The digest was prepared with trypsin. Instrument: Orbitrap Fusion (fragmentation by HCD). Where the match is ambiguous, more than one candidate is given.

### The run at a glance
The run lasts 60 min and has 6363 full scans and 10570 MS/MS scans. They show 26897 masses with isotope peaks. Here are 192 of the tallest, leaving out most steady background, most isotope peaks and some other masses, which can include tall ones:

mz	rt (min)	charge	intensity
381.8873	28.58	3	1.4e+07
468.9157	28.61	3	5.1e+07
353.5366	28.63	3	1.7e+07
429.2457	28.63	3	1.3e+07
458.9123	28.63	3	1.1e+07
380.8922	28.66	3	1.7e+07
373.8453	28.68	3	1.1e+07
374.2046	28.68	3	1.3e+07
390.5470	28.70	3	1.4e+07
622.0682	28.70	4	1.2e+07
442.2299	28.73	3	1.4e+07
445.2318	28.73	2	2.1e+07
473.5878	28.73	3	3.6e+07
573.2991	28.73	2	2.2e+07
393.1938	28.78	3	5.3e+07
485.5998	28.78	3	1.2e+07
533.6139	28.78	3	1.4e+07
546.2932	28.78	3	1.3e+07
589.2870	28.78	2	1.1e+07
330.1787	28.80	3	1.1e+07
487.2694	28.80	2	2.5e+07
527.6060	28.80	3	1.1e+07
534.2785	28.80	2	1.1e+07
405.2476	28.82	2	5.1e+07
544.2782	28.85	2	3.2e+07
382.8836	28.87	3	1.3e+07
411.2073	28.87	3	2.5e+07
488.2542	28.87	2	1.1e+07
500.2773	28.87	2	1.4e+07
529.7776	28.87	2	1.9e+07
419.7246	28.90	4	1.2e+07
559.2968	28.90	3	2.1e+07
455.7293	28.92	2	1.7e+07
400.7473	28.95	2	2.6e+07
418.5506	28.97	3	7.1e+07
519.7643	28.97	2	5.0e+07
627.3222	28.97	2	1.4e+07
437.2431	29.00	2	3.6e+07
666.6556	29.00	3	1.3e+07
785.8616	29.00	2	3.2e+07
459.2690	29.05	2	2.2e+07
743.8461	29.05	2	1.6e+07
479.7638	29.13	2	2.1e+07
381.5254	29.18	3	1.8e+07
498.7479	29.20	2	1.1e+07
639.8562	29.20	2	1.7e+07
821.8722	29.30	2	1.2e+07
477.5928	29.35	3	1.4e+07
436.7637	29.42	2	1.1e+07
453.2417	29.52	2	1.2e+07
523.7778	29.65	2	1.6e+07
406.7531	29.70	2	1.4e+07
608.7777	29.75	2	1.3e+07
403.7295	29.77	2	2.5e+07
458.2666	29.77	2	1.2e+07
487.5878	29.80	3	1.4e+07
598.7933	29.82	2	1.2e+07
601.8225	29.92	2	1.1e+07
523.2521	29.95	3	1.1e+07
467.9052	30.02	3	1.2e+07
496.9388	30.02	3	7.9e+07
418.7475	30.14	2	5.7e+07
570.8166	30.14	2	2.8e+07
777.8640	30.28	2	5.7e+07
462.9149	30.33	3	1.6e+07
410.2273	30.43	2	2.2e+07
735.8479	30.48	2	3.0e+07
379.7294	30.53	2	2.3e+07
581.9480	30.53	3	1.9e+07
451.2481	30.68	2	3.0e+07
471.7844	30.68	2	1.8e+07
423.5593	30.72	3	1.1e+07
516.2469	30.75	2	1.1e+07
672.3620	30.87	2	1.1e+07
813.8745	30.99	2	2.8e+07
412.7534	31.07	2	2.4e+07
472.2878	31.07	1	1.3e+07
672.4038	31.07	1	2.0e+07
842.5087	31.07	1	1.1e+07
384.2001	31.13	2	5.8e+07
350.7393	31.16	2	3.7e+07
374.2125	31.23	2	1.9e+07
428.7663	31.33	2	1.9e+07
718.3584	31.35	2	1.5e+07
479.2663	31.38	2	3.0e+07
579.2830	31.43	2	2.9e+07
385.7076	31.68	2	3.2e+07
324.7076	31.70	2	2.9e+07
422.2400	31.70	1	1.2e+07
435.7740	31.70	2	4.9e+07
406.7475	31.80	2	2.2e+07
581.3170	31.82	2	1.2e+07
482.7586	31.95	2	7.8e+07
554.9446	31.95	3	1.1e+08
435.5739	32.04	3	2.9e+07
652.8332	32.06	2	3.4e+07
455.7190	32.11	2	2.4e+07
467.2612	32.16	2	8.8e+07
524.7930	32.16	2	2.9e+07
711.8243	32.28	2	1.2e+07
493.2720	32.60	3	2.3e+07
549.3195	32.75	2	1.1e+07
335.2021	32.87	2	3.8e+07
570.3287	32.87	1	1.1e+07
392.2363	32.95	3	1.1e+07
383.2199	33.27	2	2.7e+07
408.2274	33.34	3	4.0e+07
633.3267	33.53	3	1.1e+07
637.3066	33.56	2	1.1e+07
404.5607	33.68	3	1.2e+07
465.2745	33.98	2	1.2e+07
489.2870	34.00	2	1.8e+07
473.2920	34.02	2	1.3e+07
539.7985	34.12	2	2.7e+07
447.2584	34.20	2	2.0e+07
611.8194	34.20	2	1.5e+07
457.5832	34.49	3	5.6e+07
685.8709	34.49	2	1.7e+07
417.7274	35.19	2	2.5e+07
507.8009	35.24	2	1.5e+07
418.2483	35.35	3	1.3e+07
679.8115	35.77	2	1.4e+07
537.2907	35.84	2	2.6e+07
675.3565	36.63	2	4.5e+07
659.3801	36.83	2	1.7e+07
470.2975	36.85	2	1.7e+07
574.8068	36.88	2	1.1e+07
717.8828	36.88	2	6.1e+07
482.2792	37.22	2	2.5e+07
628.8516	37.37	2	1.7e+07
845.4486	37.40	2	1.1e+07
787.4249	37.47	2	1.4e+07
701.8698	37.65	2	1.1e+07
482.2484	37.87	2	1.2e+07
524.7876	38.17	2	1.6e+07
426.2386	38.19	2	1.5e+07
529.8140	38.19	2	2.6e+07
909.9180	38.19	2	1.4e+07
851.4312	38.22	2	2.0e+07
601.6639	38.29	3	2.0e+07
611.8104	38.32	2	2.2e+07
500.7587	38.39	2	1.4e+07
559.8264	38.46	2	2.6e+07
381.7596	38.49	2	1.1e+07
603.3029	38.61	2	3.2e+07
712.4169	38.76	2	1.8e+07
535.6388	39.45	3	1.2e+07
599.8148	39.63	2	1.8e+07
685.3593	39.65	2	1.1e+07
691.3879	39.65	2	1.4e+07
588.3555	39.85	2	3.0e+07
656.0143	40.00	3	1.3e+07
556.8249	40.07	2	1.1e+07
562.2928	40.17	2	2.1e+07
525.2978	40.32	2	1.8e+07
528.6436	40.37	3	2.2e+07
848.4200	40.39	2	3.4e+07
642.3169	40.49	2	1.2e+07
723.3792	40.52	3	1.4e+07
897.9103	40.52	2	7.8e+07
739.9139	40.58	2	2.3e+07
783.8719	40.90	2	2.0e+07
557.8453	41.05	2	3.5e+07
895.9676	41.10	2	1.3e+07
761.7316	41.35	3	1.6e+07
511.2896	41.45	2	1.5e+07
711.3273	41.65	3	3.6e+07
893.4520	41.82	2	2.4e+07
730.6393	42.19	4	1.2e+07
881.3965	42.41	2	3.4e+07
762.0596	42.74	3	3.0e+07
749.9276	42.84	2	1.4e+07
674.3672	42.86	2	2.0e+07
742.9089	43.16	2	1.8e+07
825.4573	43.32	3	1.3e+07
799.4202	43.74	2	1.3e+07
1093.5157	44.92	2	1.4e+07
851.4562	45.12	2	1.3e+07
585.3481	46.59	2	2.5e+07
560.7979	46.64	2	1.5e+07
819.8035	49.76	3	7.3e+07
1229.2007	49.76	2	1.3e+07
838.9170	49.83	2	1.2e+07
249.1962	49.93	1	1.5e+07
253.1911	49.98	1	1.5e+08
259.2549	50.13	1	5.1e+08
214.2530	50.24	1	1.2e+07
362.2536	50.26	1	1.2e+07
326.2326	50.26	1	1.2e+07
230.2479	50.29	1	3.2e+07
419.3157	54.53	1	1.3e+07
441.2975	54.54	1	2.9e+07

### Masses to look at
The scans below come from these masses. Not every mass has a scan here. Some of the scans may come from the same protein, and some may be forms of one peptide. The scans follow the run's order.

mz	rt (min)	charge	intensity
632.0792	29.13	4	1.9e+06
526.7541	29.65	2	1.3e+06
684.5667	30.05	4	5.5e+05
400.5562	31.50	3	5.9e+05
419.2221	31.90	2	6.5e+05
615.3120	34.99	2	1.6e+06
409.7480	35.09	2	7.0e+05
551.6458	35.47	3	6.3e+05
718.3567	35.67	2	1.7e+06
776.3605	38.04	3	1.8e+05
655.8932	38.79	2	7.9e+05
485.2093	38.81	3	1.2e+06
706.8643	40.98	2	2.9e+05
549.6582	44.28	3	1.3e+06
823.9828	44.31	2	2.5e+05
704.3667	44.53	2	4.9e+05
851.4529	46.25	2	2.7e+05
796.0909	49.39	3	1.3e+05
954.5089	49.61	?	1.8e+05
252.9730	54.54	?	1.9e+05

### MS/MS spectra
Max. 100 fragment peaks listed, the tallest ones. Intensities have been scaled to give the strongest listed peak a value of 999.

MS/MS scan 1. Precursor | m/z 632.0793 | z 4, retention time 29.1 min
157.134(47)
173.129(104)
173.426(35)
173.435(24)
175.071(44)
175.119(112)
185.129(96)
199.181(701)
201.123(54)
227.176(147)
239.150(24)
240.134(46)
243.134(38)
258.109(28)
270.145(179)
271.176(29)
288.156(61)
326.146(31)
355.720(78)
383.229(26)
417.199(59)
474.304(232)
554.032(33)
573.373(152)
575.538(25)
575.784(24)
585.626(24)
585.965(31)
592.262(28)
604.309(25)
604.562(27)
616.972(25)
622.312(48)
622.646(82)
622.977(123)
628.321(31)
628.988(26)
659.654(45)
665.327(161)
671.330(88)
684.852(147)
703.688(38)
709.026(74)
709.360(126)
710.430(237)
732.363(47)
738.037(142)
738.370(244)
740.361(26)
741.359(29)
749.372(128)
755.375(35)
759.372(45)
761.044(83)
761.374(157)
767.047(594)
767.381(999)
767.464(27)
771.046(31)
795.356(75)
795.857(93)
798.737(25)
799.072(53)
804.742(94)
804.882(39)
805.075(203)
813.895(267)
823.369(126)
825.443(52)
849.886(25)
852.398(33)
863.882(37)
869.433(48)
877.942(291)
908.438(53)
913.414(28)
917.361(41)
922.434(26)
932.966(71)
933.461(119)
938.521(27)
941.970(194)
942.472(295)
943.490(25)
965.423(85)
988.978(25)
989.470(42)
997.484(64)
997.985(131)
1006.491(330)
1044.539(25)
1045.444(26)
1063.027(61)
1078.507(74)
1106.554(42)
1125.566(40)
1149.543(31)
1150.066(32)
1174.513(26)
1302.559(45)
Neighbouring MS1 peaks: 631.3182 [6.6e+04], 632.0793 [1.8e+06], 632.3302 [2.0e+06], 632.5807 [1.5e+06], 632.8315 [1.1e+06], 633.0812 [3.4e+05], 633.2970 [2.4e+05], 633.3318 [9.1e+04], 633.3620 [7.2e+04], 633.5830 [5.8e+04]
Assignment: IISSIEQKEESRGNEDHVSVIR
Posterior probability: 99%
Explained peaks: 173.129 is internal-IS-CO; 175.071 is internal-SS; 175.119 is y1; 199.181 is a2; 201.123 is internal-IS; 227.176 is b2; 243.134 is internal-IE; 258.109 is internal-EQ; 270.145 is internal-ISS-H2O; 271.176 is y2-NH3; 288.156 is internal-ISS; 355.720 is y6 2+; 383.229 is b4-H2O; 417.199 is internal-SSIE; 474.304 is y4; 573.373 is y5; 575.538 is y20 4+; 575.784 is y20 4+ iso1; 585.626 is y15 3+; 585.965 is y15 3+ iso1; 628.321 is y16 3+; 671.330 is y17 3+; 684.852 is y12 2+; 709.026 is y18 3+; 709.360 is y18 3+ iso1; 710.430 is y6; 738.037 is y19 3+; 738.370 is y19 3+ iso1; 740.361 is y13-H2O 2+; 749.372 is y13 2+; 767.047 is y20 3+; 767.381 is y20 3+ iso1; 804.742 is y21 3+; 804.882 is y14-H2O 2+; 805.075 is y21 3+ iso1; 813.895 is y14 2+; 869.433 is y15-NH3 2+; 877.942 is y15 2+; 908.438 is b16 2+; 932.966 is y16-H2O 2+; 933.461 is y16-NH3 2+; 941.970 is y16 2+; 942.472 is y16 2+ iso1; 997.484 is y17-H2O 2+; 997.985 is y17-NH3 2+; 1006.491 is y17 2+; 1063.027 is y18 2+; 1106.554 is y19 2+; 1125.566 is y10; 1150.066 is y20 2+

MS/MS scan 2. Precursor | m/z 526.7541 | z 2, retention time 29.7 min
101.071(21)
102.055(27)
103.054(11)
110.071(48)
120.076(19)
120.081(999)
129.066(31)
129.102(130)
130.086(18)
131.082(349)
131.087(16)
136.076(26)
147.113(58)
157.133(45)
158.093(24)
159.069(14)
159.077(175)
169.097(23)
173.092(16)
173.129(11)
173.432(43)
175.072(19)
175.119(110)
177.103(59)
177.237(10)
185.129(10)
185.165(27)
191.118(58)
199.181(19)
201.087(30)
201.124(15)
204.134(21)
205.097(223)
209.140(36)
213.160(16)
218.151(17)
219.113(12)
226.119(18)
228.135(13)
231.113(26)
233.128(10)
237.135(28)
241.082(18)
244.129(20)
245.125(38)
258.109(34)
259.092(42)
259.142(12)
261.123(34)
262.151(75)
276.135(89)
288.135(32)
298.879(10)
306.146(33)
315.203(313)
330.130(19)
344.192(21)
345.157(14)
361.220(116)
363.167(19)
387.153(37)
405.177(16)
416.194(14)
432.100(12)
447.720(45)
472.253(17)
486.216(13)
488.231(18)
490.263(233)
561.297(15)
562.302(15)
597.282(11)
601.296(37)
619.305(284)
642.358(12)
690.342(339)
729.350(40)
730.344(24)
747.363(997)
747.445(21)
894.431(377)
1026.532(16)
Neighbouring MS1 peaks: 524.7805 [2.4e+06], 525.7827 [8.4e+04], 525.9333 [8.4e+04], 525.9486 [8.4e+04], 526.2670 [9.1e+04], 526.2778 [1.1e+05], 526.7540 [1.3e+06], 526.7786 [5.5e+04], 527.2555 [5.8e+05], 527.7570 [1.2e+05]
Assignment: SAFGAEEVSR
Posterior probability: 99%
Explained peaks: 101.071 is internal-GA-CO; 102.055 is E immonium; 120.081 is F immonium; 129.066 is internal-GA; 131.082 is a2; 158.093 is y1-NH3; 159.077 is b2; 173.092 is internal-AE-CO; 175.119 is y1; 177.103 is internal-FG-CO; 191.118 is internal-AF-CO; 201.087 is internal-AE; 205.097 is internal-FG; 219.113 is internal-AF; 241.082 is internal-EE-H2O; 245.125 is y2-NH3; 258.109 is internal-GAE; 259.092 is internal-EE; 262.151 is y2; 276.135 is internal-AFG; 288.135 is b3-H2O; 306.146 is b3; 330.130 is internal-AEE; 344.192 is y3-NH3; 345.157 is b4-H2O; 361.220 is y3; 363.167 is b4; 387.153 is internal-GAEE; 405.177 is internal-FGAE; 416.194 is b5-H2O; 447.720 is y8 2+; 472.253 is y4-H2O; 490.263 is y4; 601.296 is y5-H2O; 619.305 is y5; 690.342 is y6; 729.350 is y7-H2O; 730.344 is y7-NH3; 747.363 is y7; 894.431 is y8

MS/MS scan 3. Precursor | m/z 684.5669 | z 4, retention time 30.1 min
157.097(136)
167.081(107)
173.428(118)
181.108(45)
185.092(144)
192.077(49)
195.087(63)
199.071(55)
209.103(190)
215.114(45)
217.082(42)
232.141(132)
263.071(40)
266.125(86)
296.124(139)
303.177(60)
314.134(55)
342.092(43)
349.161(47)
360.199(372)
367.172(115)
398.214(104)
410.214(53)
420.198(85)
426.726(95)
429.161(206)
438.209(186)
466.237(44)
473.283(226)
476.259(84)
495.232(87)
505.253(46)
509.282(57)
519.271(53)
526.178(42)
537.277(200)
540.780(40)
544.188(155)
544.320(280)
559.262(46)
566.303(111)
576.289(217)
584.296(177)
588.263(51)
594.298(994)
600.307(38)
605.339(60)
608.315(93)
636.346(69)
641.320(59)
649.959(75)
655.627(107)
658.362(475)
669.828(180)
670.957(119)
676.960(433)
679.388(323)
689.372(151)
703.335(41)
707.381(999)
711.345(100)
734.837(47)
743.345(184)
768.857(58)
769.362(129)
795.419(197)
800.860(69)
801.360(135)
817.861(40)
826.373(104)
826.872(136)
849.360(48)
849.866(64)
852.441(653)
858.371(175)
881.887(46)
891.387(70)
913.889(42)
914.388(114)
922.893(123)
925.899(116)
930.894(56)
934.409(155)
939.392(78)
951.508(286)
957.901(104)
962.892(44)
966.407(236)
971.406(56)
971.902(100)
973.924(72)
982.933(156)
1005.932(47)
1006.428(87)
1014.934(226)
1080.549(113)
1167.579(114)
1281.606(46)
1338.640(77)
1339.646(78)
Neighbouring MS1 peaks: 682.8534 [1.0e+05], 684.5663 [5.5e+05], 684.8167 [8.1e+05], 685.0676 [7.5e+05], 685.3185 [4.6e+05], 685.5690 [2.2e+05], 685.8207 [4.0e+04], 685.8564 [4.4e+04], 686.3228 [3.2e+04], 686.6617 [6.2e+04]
Assignment: AHGTAVGLPSEDDM[Oxidation]GNSEVGHNALGAGR
Posterior probability: 99%
Explained peaks: 157.097 is internal-VG; 167.081 is internal-PS-H2O; 181.108 is a2; 185.092 is internal-PS; 195.087 is internal-HG; 199.071 is internal-SE-H2O; 209.103 is b2; 215.114 is y2-NH3; 217.082 is internal-SE; 232.141 is y2; 263.071 is internal-DM[Oxidation]; 266.125 is b3; 296.124 is internal-PSE-H2O; 303.177 is y3; 314.134 is internal-PSE; 349.161 is b4-H2O; 360.199 is y4; 367.172 is b4; 398.214 is y8 2+; 410.214 is a5; 420.198 is b5-H2O; 426.726 is y9 2+; 429.161 is internal-PSED; 438.209 is b5; 473.283 is y5; 476.259 is y10 2+; 509.282 is a6; 519.271 is b6-H2O; 537.277 is b6; 540.780 is y11 2+; 544.188 is internal-PSEDD; 544.320 is y6; 559.262 is b12-H2O 2+; 566.303 is a7; 576.289 is b7-H2O; 584.296 is y12 2+; 594.298 is b7; 641.320 is y13 2+; 658.362 is y7; 669.828 is y14 2+; 676.960 is y20 3+; 679.388 is a8; 689.372 is b8-H2O; 707.381 is b8; 711.345 is y15-CH4SO 2+; 734.837 is y15-NH3 2+; 743.345 is y15 2+; 768.857 is y16-CH4SO 2+; 795.419 is y8; 800.860 is y16 2+; 826.373 is y17-CH4SO 2+; 826.872 is y17-CH4SO 2+ iso1; 849.360 is y17-H2O 2+; 849.866 is y17-NH3 2+; 852.441 is y9; 858.371 is y17 2+; 913.889 is y18-H2O 2+; 914.388 is y18-NH3 2+; 922.893 is y18 2+; 934.409 is y19-CH4SO 2+; 951.508 is y10; 957.901 is y19-NH3 2+; 966.407 is y19 2+; 982.933 is y20-CH4SO 2+; 1005.932 is y20-H2O 2+; 1006.428 is y20-NH3 2+; 1014.934 is y20 2+; 1080.549 is y11; 1167.579 is y12; 1338.640 is y14; 1339.646 is y14 iso1

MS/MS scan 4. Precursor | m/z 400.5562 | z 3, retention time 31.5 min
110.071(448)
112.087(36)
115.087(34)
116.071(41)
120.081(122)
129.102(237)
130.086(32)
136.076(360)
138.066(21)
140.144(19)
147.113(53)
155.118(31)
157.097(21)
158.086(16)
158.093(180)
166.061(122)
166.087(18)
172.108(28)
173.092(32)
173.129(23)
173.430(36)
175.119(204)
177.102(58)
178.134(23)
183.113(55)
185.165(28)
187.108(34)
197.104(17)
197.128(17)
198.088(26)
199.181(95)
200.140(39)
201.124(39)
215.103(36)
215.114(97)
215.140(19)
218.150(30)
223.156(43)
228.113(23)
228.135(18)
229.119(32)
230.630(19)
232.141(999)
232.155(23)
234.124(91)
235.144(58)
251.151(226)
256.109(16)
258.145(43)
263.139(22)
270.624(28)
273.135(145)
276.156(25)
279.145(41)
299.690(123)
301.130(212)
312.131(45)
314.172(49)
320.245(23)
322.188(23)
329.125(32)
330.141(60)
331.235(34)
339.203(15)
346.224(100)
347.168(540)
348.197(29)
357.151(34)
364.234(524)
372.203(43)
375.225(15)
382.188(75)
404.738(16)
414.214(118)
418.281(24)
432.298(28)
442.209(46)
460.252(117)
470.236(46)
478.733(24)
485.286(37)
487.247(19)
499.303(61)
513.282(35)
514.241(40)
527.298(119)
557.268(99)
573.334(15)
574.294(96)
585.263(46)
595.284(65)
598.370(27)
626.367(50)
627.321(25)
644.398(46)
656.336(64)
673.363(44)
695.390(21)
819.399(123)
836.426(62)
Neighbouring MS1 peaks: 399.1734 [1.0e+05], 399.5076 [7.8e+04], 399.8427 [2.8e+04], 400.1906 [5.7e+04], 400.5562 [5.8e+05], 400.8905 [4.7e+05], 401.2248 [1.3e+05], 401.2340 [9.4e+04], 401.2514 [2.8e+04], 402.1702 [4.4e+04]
Assignment: LIHYVNLDGR
Posterior probability: 99%
Explained peaks: 110.071 is H immonium; 112.087 is R-NH3 immonium; 136.076 is Y immonium; 158.093 is y1-NH3; 175.119 is y1; 199.181 is a2; 200.140 is internal-NL-CO; 201.124 is internal-LD-CO; 215.114 is y2-NH3; 223.156 is internal-IH-CO; 228.135 is internal-NL; 229.119 is internal-LD; 230.630 is y4 2+; 232.141 is y2; 235.144 is internal-YV-CO; 251.151 is internal-IH; 263.139 is internal-YV; 273.135 is internal-HY-CO; 301.130 is internal-HY; 330.141 is y3-NH3; 346.224 is b3-H2O; 347.168 is y3; 364.234 is b3; 414.214 is internal-IHY; 460.252 is y4; 478.733 is y8-NH3 2+; 487.247 is y8 2+; 499.303 is a4; 513.282 is internal-IHYV; 514.241 is internal-HYVN; 527.298 is b4; 557.268 is y5-NH3; 574.294 is y5; 598.370 is a5; 626.367 is b5; 656.336 is y6-NH3; 673.363 is y6; 819.399 is y7-NH3; 836.426 is y7

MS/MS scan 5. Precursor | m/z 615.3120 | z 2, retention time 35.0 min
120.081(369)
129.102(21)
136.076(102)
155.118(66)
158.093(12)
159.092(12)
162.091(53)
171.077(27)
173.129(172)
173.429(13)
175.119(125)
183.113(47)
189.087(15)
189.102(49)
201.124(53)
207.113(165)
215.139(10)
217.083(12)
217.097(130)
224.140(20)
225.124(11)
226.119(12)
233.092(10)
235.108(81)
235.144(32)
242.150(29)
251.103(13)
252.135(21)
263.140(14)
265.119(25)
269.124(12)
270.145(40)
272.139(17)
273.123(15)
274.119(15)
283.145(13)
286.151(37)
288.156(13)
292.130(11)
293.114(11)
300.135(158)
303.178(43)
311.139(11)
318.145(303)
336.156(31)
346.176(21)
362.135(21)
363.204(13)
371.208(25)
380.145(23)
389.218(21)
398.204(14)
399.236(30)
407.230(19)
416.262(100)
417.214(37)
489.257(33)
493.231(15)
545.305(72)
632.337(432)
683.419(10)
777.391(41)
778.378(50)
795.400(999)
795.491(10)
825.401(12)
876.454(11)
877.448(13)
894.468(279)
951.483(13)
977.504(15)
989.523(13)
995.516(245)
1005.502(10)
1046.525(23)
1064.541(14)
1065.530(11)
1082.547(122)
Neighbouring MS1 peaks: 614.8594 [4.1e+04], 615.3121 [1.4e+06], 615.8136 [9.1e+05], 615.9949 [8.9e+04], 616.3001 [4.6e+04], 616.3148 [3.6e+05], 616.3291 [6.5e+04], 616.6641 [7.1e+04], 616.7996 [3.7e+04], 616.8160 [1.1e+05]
Assignment: FSTVYSELQR
Posterior probability: 99%
Explained peaks: 120.081 is F immonium; 136.076 is Y immonium; 158.093 is y1-NH3; 171.077 is internal-ST-H2O; 173.129 is internal-TV-CO; 175.119 is y1; 183.113 is internal-TV-H2O; 189.087 is internal-ST; 201.124 is internal-TV; 207.113 is a2; 217.083 is internal-SE; 217.097 is b2-H2O; 233.092 is internal-YS-H2O; 235.108 is b2; 235.144 is internal-VY-CO; 242.150 is internal-LQ; 251.103 is internal-YS; 263.140 is internal-VY; 270.145 is internal-STV-H2O; 286.151 is y2-NH3; 288.156 is internal-STV; 303.178 is y2; 318.145 is b3-H2O; 336.156 is b3; 362.135 is internal-YSE-H2O; 380.145 is internal-YSE; 398.204 is y6 2+; 399.236 is y3-NH3; 416.262 is y3; 417.214 is b4-H2O; 489.257 is y8-H2O 2+; 493.231 is internal-YSEL; 545.305 is y4; 632.337 is y5; 777.391 is y6-H2O; 778.378 is y6-NH3; 795.400 is y6; 876.454 is y7-H2O; 877.448 is y7-NH3; 894.468 is y7; 977.504 is y8-H2O; 995.516 is y8; 1064.541 is y9-H2O; 1065.530 is y9-NH3; 1082.547 is y9

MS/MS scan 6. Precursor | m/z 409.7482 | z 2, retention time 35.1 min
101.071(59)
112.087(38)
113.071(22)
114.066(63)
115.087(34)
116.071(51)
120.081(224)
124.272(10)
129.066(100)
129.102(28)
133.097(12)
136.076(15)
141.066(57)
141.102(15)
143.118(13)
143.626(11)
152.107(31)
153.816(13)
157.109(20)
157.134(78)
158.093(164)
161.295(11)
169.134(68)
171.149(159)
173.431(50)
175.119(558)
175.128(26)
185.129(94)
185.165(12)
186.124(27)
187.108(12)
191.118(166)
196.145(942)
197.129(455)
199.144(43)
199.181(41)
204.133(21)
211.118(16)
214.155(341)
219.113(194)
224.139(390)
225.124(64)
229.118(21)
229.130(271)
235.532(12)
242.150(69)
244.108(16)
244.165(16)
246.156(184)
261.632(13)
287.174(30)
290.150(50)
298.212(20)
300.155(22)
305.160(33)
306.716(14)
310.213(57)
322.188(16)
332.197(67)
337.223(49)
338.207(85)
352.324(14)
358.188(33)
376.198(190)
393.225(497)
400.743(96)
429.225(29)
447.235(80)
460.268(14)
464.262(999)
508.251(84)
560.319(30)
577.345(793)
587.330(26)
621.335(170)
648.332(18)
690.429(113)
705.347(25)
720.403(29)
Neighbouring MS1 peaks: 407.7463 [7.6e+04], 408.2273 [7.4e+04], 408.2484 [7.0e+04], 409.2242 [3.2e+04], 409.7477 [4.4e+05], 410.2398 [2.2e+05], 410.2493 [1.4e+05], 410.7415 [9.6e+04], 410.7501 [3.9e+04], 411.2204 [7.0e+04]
Assignment: QLIAFAR
Posterior probability: 99%
Explained peaks: 101.071 is a1; 112.087 is R-NH3 immonium; 120.081 is F immonium; 157.109 is y1-H2O; 157.134 is internal-IA-CO; 158.093 is y1-NH3; 175.119 is y1; 185.129 is internal-IA; 191.118 is internal-AF-CO; 214.155 is a2; 219.113 is internal-AF; 224.139 is b2-H2O; 225.124 is b2-NH3; 229.130 is y2-NH3; 242.150 is b2; 246.156 is y2; 290.150 is internal-AFA; 298.212 is internal-LIA; 332.197 is internal-IAF; 337.223 is b3-H2O; 338.207 is b3-NH3; 376.198 is y3-NH3; 393.225 is y3; 400.743 is p-H2O 2+; 447.235 is y4-NH3; 464.262 is y4; 560.319 is y5-NH3; 577.345 is y5; 690.429 is y6

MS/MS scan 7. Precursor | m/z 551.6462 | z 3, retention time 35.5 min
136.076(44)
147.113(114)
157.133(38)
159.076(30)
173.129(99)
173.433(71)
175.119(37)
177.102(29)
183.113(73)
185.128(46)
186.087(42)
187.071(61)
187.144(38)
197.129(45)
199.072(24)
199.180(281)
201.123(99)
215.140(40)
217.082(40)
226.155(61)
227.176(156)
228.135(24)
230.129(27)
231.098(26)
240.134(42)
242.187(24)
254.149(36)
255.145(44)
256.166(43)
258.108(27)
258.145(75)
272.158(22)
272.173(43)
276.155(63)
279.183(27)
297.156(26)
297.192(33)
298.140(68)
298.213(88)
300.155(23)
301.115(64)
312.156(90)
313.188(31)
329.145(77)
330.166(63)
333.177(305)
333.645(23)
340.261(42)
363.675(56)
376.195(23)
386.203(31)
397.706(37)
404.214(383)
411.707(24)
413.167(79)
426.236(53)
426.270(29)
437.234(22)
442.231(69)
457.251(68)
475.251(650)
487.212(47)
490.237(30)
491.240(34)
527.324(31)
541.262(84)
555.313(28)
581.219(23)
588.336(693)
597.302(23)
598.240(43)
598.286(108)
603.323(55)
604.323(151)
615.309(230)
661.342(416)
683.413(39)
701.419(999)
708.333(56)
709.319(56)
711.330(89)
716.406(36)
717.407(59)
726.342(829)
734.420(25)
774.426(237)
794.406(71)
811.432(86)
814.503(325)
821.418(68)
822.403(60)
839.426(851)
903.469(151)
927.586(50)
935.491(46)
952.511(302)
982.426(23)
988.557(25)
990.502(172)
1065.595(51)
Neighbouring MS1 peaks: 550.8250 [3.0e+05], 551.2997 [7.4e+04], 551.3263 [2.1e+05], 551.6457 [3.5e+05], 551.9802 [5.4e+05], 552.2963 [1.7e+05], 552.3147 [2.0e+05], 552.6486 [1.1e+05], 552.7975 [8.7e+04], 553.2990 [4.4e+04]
Assignment: KPAEDGQLIILAAGEK
Posterior probability: 99%
Explained peaks: 147.113 is y1; 157.133 is internal-LA-CO; 159.076 is internal-GE-CO; 185.128 is internal-LA; 186.087 is internal-GQ; 187.071 is internal-GE; 199.180 is internal-LI-CO; 226.155 is b2; 227.176 is internal-LI; 256.166 is internal-LAA; 258.108 is internal-AGE; 258.145 is y2-H2O; 276.155 is y2; 279.183 is b3-H2O; 297.192 is b3; 298.140 is internal-PAE; 298.213 is internal-ILA; 301.115 is internal-DGQ; 313.188 is internal-LAAG; 329.145 is internal-AAGE; 333.177 is y3; 340.261 is internal-LII; 363.675 is b7 2+; 386.203 is y4-H2O; 404.214 is y4; 411.707 is b8-NH3 2+; 413.167 is internal-PAED; 426.236 is b4; 475.251 is y5; 541.262 is b5; 588.336 is y6; 598.286 is b6; 683.413 is y7-H2O; 701.419 is y7; 708.333 is b7-H2O; 709.319 is b7-NH3; 726.342 is b7; 811.432 is a8; 814.503 is y8; 821.418 is b8-H2O; 822.403 is b8-NH3; 839.426 is b8; 927.586 is y9; 935.491 is b9-NH3; 952.511 is b9; 1065.595 is b10

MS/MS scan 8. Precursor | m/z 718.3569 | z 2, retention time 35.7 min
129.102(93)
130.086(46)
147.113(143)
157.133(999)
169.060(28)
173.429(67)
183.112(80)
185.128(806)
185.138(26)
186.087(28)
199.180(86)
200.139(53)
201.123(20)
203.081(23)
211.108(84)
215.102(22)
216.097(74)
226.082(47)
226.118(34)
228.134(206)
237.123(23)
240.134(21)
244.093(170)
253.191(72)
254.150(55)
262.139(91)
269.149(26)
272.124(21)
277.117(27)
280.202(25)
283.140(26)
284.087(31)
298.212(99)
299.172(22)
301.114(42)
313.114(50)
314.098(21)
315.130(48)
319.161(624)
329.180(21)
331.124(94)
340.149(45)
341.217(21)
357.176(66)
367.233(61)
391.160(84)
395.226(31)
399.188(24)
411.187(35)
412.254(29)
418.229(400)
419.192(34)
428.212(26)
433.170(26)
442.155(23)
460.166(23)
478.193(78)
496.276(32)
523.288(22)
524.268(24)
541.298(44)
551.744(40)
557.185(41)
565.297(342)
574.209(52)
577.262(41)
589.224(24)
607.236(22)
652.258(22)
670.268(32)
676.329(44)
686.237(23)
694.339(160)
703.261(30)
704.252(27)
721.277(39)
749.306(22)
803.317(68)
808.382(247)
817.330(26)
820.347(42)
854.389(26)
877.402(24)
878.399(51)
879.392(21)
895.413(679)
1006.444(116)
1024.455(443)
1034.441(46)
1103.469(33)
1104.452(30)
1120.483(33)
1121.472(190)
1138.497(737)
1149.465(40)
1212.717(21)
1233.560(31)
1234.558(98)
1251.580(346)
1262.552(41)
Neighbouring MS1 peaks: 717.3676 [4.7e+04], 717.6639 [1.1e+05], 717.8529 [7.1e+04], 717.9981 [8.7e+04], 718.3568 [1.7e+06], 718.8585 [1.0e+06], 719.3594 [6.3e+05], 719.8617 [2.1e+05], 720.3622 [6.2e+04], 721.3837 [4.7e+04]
Assignment: ALLNESNEFVGDK
Posterior probability: 99%
Explained peaks: 129.102 is y1-H2O; 130.086 is y1-NH3; 147.113 is y1; 157.133 is a2; 185.128 is b2; 200.139 is internal-LN-CO; 216.097 is internal-NE-CO; 226.082 is internal-NE-H2O; 228.134 is internal-LN; 244.093 is internal-NE; 262.139 is y2; 272.124 is internal-VGD; 277.117 is internal-EF; 280.202 is b3-H2O; 298.212 is b3; 313.114 is internal-NES-H2O; 319.161 is y3; 331.124 is internal-NES; 341.217 is internal-LLN; 357.176 is internal-LNE; 391.160 is internal-NEF; 395.226 is b4-NH3; 412.254 is b4; 418.229 is y4; 419.192 is internal-FVGD; 460.166 is internal-ESNE; 478.193 is internal-SNEF; 523.288 is b5-H2O; 524.268 is b5-NH3; 541.298 is b5; 565.297 is y5; 676.329 is y6-H2O; 694.339 is y6; 808.382 is y7; 854.389 is b8-NH3; 877.402 is y8-H2O; 895.413 is y8; 1006.444 is y9-H2O; 1024.455 is y9; 1120.483 is y10-H2O; 1121.472 is y10-NH3; 1138.497 is y10; 1234.558 is y11-NH3; 1251.580 is y11

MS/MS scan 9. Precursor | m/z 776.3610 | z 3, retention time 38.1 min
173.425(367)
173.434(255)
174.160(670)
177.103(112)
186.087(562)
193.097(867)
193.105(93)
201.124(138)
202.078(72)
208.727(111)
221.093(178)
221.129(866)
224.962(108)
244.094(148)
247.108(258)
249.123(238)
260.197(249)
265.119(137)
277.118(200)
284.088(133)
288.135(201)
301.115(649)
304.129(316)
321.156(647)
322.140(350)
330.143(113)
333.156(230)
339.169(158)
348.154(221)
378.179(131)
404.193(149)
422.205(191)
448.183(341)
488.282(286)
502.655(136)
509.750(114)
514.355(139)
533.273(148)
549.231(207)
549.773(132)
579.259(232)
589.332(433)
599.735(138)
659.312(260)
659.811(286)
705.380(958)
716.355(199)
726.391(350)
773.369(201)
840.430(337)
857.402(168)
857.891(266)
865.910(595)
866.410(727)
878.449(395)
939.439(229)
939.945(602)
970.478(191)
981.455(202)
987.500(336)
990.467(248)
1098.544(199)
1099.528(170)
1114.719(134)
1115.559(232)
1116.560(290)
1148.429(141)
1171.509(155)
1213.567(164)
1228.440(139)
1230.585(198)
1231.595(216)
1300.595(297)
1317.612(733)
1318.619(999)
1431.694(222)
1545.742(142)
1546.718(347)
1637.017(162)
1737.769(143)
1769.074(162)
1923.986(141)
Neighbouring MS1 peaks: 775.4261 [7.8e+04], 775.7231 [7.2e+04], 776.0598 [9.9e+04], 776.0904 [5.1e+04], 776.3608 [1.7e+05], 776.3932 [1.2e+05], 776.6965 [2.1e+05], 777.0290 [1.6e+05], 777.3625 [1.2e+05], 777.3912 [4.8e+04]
Assignment: GAGYTFGQDISDQFNHTNNLK
Posterior probability: 99%
Explained peaks: 186.087 is b3; 260.197 is y2; 301.115 is internal-GQD; 304.129 is internal-GYT-H2O; 322.140 is internal-GYT; 330.143 is internal-TNN; 333.156 is internal-FGQ; 448.183 is internal-FGQD; 488.282 is y4; 549.773 is y9-NH3 2+; 579.259 is b6-H2O; 589.332 is y5; 659.312 is y11 2+; 659.811 is y11 2+ iso1; 726.391 is y6; 773.369 is y13 2+; 840.430 is y7; 857.402 is y15-NH3 2+; 865.910 is y15 2+; 866.410 is y15 2+ iso1; 939.439 is y16 2+; 970.478 is y8-NH3; 981.455 is y17-NH3 2+; 987.500 is y8; 1098.544 is y9-NH3; 1115.559 is y9; 1116.560 is y9 iso1; 1213.567 is y10-NH3; 1230.585 is y10; 1231.595 is y10 iso1; 1300.595 is y11-NH3; 1317.612 is y11; 1318.619 is y11 iso1; 1545.742 is y13

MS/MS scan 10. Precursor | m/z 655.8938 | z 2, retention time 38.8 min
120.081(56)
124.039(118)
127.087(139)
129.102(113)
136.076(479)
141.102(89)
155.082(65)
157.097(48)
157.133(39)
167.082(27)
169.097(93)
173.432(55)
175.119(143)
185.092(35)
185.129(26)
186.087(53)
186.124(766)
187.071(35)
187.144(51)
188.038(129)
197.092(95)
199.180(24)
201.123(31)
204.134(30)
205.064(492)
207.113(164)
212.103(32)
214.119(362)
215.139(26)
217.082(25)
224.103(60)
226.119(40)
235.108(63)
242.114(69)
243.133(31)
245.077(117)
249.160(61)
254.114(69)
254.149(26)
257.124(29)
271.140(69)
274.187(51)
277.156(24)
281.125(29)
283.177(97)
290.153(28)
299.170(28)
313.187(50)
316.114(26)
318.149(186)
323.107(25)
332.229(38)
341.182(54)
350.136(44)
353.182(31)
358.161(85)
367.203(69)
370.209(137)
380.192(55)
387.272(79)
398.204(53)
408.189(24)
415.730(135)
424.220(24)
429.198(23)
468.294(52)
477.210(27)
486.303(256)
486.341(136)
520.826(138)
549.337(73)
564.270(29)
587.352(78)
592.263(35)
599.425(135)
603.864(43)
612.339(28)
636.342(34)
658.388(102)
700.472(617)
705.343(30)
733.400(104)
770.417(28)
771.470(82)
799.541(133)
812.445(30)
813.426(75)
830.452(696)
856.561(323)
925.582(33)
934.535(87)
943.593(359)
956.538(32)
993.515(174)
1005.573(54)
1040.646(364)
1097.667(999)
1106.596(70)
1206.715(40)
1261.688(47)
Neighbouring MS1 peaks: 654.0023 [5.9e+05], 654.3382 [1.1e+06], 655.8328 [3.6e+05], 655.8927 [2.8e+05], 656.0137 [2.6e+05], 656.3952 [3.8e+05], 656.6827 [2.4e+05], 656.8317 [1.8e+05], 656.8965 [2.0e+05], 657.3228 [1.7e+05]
Assignment: NVGPSGVTIVIVR
Posterior probability: 99%
Explained peaks: 127.087 is internal-GP-CO; 129.102 is internal-VG-CO; 155.082 is internal-GP; 157.097 is internal-VG; 167.082 is internal-PS-H2O; 175.119 is y1; 185.092 is internal-PS; 186.124 is a2; 187.144 is internal-TI-CO; 197.092 is b2-NH3; 201.123 is internal-VT; 214.119 is b2; 215.139 is internal-TI; 224.103 is internal-GPS-H2O; 242.114 is internal-GPS; 254.114 is b3-NH3; 254.149 is internal-VGP; 271.140 is b3; 274.187 is y2; 341.182 is internal-VGPS; 387.272 is y3; 486.341 is y4; 520.826 is y10 2+; 549.337 is y11 2+; 599.425 is y5; 700.472 is y6; 799.541 is y7; 856.561 is y8; 925.582 is y9-H2O; 943.593 is y9; 1040.646 is y10; 1097.667 is y11

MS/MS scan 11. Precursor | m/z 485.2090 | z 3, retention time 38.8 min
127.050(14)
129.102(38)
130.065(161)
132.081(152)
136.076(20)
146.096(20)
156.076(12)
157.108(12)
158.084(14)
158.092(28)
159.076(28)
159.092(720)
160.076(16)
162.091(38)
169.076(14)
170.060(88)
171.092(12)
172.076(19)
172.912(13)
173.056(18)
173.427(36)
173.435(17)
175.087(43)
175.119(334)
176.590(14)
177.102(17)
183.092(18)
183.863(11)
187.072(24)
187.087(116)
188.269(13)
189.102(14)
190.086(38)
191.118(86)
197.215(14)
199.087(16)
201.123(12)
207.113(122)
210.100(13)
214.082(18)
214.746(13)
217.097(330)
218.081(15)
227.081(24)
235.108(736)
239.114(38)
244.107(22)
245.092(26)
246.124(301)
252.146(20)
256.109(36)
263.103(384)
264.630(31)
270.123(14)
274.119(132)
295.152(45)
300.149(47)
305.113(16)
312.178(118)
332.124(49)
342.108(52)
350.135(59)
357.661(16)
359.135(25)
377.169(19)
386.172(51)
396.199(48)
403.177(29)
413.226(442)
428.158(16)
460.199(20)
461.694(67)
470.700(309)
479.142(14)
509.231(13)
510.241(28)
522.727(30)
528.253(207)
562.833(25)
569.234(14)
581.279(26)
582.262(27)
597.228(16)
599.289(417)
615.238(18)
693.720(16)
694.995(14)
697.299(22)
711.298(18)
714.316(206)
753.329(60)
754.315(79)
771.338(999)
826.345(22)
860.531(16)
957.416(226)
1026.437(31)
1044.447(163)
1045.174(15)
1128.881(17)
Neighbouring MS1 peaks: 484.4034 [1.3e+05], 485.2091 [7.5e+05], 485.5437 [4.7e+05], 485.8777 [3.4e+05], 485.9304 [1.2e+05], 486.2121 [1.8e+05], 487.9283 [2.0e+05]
Assignment: FDFSWGDADTHR
Posterior probability: 99%
Explained peaks: 157.108 is y1-H2O; 158.092 is y1-NH3; 159.076 is internal-DA-CO; 159.092 is W immonium; 173.056 is internal-GD; 175.119 is y1; 187.072 is internal-DA; 207.113 is y3 2+; 235.108 is a2; 239.114 is internal-TH; 244.107 is internal-WG; 245.092 is b2-H2O; 246.124 is internal-SW-CO; 256.109 is internal-SW-H2O; 263.103 is b2; 264.630 is y4 2+; 274.119 is internal-SW; 295.152 is y2-NH3; 300.149 is y5 2+; 312.178 is y2; 332.124 is internal-DFS-H2O; 350.135 is internal-DFS; 357.661 is y6 2+; 359.135 is internal-WGD; 377.169 is y7-H2O 2+; 386.172 is y7 2+; 396.199 is y3-NH3; 413.226 is y3; 470.700 is y8-NH3 2+; 510.241 is y4-H2O; 522.727 is y9 2+; 528.253 is y4; 581.279 is y5-H2O; 582.262 is y5-NH3; 599.289 is y5; 714.316 is y6; 753.329 is y7-H2O; 754.315 is y7-NH3; 771.338 is y7; 957.416 is y8; 1026.437 is y9-H2O; 1044.447 is y9

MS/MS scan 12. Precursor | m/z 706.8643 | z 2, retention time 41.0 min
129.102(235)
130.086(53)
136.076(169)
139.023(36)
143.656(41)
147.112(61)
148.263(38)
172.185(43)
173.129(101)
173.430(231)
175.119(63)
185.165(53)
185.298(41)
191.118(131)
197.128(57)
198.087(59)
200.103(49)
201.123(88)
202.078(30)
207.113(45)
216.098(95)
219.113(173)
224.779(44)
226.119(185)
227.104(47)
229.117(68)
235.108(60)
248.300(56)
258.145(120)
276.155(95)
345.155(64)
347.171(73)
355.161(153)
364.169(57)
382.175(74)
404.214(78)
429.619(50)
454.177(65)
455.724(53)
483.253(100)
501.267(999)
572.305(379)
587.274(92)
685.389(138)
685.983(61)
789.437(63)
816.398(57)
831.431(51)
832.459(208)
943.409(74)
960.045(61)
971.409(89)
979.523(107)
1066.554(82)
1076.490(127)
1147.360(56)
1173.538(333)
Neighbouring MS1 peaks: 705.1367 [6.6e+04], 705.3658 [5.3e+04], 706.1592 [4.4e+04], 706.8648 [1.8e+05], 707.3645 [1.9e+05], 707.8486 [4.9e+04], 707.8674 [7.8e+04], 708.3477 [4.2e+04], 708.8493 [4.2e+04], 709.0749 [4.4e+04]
Assignment: FAQSFFLAPQEK
Posterior probability: 99%
Explained peaks: 129.102 is y1-H2O; 130.086 is y1-NH3; 147.112 is y1; 191.118 is a2; 198.087 is internal-QS-H2O; 200.103 is internal-AQ; 207.113 is internal-SF-CO; 216.098 is internal-QS; 219.113 is b2; 226.119 is internal-PQ; 235.108 is internal-SF; 258.145 is y2-H2O; 276.155 is y2; 347.171 is b3; 355.161 is internal-PQE; 364.169 is internal-SFF-H2O; 382.175 is internal-SFF; 404.214 is y3; 483.253 is y4-H2O; 501.267 is y4; 572.305 is y5; 685.389 is y6; 832.459 is y7; 979.523 is y8; 1066.554 is y9

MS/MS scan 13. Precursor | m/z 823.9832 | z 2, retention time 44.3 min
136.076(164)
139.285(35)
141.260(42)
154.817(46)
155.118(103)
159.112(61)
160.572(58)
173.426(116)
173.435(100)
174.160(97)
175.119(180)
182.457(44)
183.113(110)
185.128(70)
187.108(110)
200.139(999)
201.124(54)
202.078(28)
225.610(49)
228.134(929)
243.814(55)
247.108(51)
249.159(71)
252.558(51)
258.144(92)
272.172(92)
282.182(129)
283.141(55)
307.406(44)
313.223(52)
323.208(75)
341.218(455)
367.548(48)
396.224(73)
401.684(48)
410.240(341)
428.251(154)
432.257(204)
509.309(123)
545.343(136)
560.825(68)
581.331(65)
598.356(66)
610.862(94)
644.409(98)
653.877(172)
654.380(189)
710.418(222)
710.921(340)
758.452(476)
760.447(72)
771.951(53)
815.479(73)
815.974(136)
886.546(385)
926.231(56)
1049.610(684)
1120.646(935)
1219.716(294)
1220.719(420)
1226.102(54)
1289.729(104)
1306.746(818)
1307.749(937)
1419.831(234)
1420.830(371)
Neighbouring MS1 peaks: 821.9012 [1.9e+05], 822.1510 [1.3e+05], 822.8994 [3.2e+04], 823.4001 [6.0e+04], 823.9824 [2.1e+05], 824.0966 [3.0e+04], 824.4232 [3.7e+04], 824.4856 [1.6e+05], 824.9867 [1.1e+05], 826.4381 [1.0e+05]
Assignment: NLLSVAYKNVIGSLR
Posterior probability: 99%
Explained peaks: 136.076 is Y immonium; 159.112 is internal-SV-CO; 175.119 is y1; 183.113 is internal-LS-H2O; 187.108 is internal-SV; 200.139 is a2; 201.124 is internal-LS; 228.134 is b2; 258.144 is internal-SVA; 313.223 is a3; 323.208 is b3-H2O; 341.218 is b3; 410.240 is b4-H2O; 428.251 is b4; 432.257 is y4; 509.309 is b5-H2O; 545.343 is y5; 560.825 is y10 2+; 581.331 is b6-NH3; 598.356 is b6; 644.409 is y6; 653.877 is y12 2+; 654.380 is y12 2+ iso1; 710.418 is y13 2+; 710.921 is y13 2+ iso1; 758.452 is y7; 886.546 is y8; 1049.610 is y9; 1120.646 is y10; 1219.716 is y11; 1220.719 is y11 iso1; 1289.729 is y12-NH3; 1306.746 is y12; 1307.749 is y12 iso1; 1419.831 is y13; 1420.830 is y13 iso1

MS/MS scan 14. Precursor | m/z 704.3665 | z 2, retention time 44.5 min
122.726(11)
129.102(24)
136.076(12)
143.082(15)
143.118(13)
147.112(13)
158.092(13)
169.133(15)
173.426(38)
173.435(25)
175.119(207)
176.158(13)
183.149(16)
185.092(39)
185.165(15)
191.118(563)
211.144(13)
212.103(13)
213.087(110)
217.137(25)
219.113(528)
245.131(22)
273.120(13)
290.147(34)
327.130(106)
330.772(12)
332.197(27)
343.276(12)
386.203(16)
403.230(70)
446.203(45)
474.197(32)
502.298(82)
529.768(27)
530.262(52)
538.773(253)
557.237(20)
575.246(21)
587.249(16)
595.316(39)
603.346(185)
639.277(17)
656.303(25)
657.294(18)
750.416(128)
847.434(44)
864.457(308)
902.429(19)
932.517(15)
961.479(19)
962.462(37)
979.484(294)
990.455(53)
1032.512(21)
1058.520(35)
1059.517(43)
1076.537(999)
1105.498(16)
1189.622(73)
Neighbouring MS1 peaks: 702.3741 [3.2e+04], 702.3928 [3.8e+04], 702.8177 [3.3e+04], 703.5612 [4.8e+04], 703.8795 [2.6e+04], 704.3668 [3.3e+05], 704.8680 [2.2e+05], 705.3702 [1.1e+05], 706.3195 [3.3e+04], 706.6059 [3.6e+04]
Assignment: AFLPDNFTVLDR
Posterior probability: 99%
Explained peaks: 158.092 is y1-NH3; 175.119 is y1; 183.149 is internal-LP-CO; 185.092 is internal-PD-CO; 191.118 is a2; 211.144 is internal-LP; 213.087 is internal-PD; 219.113 is b2; 273.120 is y2-NH3; 290.147 is y2; 327.130 is internal-PDN; 332.197 is b3; 386.203 is y3-NH3; 403.230 is y3; 474.197 is internal-PDNF; 502.298 is y4; 529.768 is y9-H2O 2+; 530.262 is y9-NH3 2+; 538.773 is y9 2+; 575.246 is internal-PDNFT; 595.316 is y10 2+; 603.346 is y5; 750.416 is y6; 847.434 is y7-NH3; 864.457 is y7; 961.479 is y8-H2O; 962.462 is y8-NH3; 979.484 is y8; 1058.520 is y9-H2O; 1059.517 is y9-NH3; 1076.537 is y9; 1189.622 is y10

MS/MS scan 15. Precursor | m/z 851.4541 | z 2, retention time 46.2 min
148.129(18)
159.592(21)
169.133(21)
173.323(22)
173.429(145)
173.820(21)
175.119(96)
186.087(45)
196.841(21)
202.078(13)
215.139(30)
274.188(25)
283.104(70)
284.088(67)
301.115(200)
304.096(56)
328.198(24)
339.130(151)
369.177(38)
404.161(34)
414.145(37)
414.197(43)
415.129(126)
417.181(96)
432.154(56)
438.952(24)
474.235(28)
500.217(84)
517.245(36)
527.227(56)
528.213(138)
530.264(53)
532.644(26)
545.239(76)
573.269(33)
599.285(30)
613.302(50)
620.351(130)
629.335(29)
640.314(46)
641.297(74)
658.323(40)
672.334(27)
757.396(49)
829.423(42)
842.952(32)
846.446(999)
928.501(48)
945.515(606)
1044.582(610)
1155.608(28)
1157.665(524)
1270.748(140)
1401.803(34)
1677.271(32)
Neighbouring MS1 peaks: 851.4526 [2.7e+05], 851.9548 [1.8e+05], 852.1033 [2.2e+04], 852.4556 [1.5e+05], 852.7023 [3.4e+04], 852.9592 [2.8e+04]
Assignment: QGDMLLVVPEGAFAVR
Posterior probability: 99%
Explained peaks: 175.119 is y1; 186.087 is b2; 274.188 is y2; 283.104 is b3-H2O; 284.088 is b3-NH3; 301.115 is b3; 304.096 is internal-GDM; 328.198 is y3-NH3; 404.161 is a4; 414.145 is b4-H2O; 415.129 is b4-NH3; 417.181 is internal-GDML; 432.154 is b4; 517.245 is a5; 527.227 is b5-H2O; 528.213 is b5-NH3; 545.239 is b5; 573.269 is internal-PEGAFA; 620.351 is y6; 640.314 is b6-H2O; 641.297 is b6-NH3; 658.323 is b6; 757.396 is b7; 829.423 is y8-NH3; 846.446 is y8; 945.515 is y9; 1044.582 is y10; 1157.665 is y11; 1270.748 is y12; 1401.803 is y13

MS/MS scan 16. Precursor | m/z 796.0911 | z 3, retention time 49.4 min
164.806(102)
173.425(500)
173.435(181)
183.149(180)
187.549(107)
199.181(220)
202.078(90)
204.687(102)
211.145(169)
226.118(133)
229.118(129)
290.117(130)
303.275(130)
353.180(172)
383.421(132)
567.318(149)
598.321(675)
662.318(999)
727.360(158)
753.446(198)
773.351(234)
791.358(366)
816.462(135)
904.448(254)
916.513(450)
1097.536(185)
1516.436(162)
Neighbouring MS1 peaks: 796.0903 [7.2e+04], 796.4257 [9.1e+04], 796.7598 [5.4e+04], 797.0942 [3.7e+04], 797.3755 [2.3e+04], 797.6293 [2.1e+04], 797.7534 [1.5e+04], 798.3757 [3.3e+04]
Assignment: LLLGENLYPLVEQLEPEM[Oxidation]AAK
Posterior probability: 90%
Explained peaks: 183.149 is internal-PL-CO; 199.181 is a2; 211.145 is internal-PL; 229.118 is internal-VE; 290.117 is internal-M[Oxidation]AA; 598.321 is y6-CH4SO; 662.318 is y6; 727.360 is y13-NH3 2+; 753.446 is b7; 773.351 is y7-H2O; 791.358 is y7; 904.448 is y8; 916.513 is b8

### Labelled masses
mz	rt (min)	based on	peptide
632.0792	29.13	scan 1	IISSIEQKEESRGNEDHVSVIR
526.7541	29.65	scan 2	SAFGAEEVSR
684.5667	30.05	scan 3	AHGTAVGLPSEDDM[Oxidation]GNSEVGHNALGAGR
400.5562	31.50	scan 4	LIHYVNLDGR
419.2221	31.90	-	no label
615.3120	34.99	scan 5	FSTVYSELQR
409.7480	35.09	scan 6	QLIAFAR
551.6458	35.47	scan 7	KPAEDGQLIILAAGEK
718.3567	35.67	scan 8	ALLNESNEFVGDK
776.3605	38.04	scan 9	GAGYTFGQDISDQFNHTNNLK
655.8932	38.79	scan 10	NVGPSGVTIVIVR
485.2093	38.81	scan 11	FDFSWGDADTHR
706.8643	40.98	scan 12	FAQSFFLAPQEK
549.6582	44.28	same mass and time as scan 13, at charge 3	NLLSVAYKNVIGSLR
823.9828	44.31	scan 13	NLLSVAYKNVIGSLR
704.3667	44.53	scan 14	AFLPDNFTVLDR
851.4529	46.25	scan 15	QGDMLLVVPEGAFAVR
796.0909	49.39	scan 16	LLLGENLYPLVEQLEPEM[Oxidation]AAK
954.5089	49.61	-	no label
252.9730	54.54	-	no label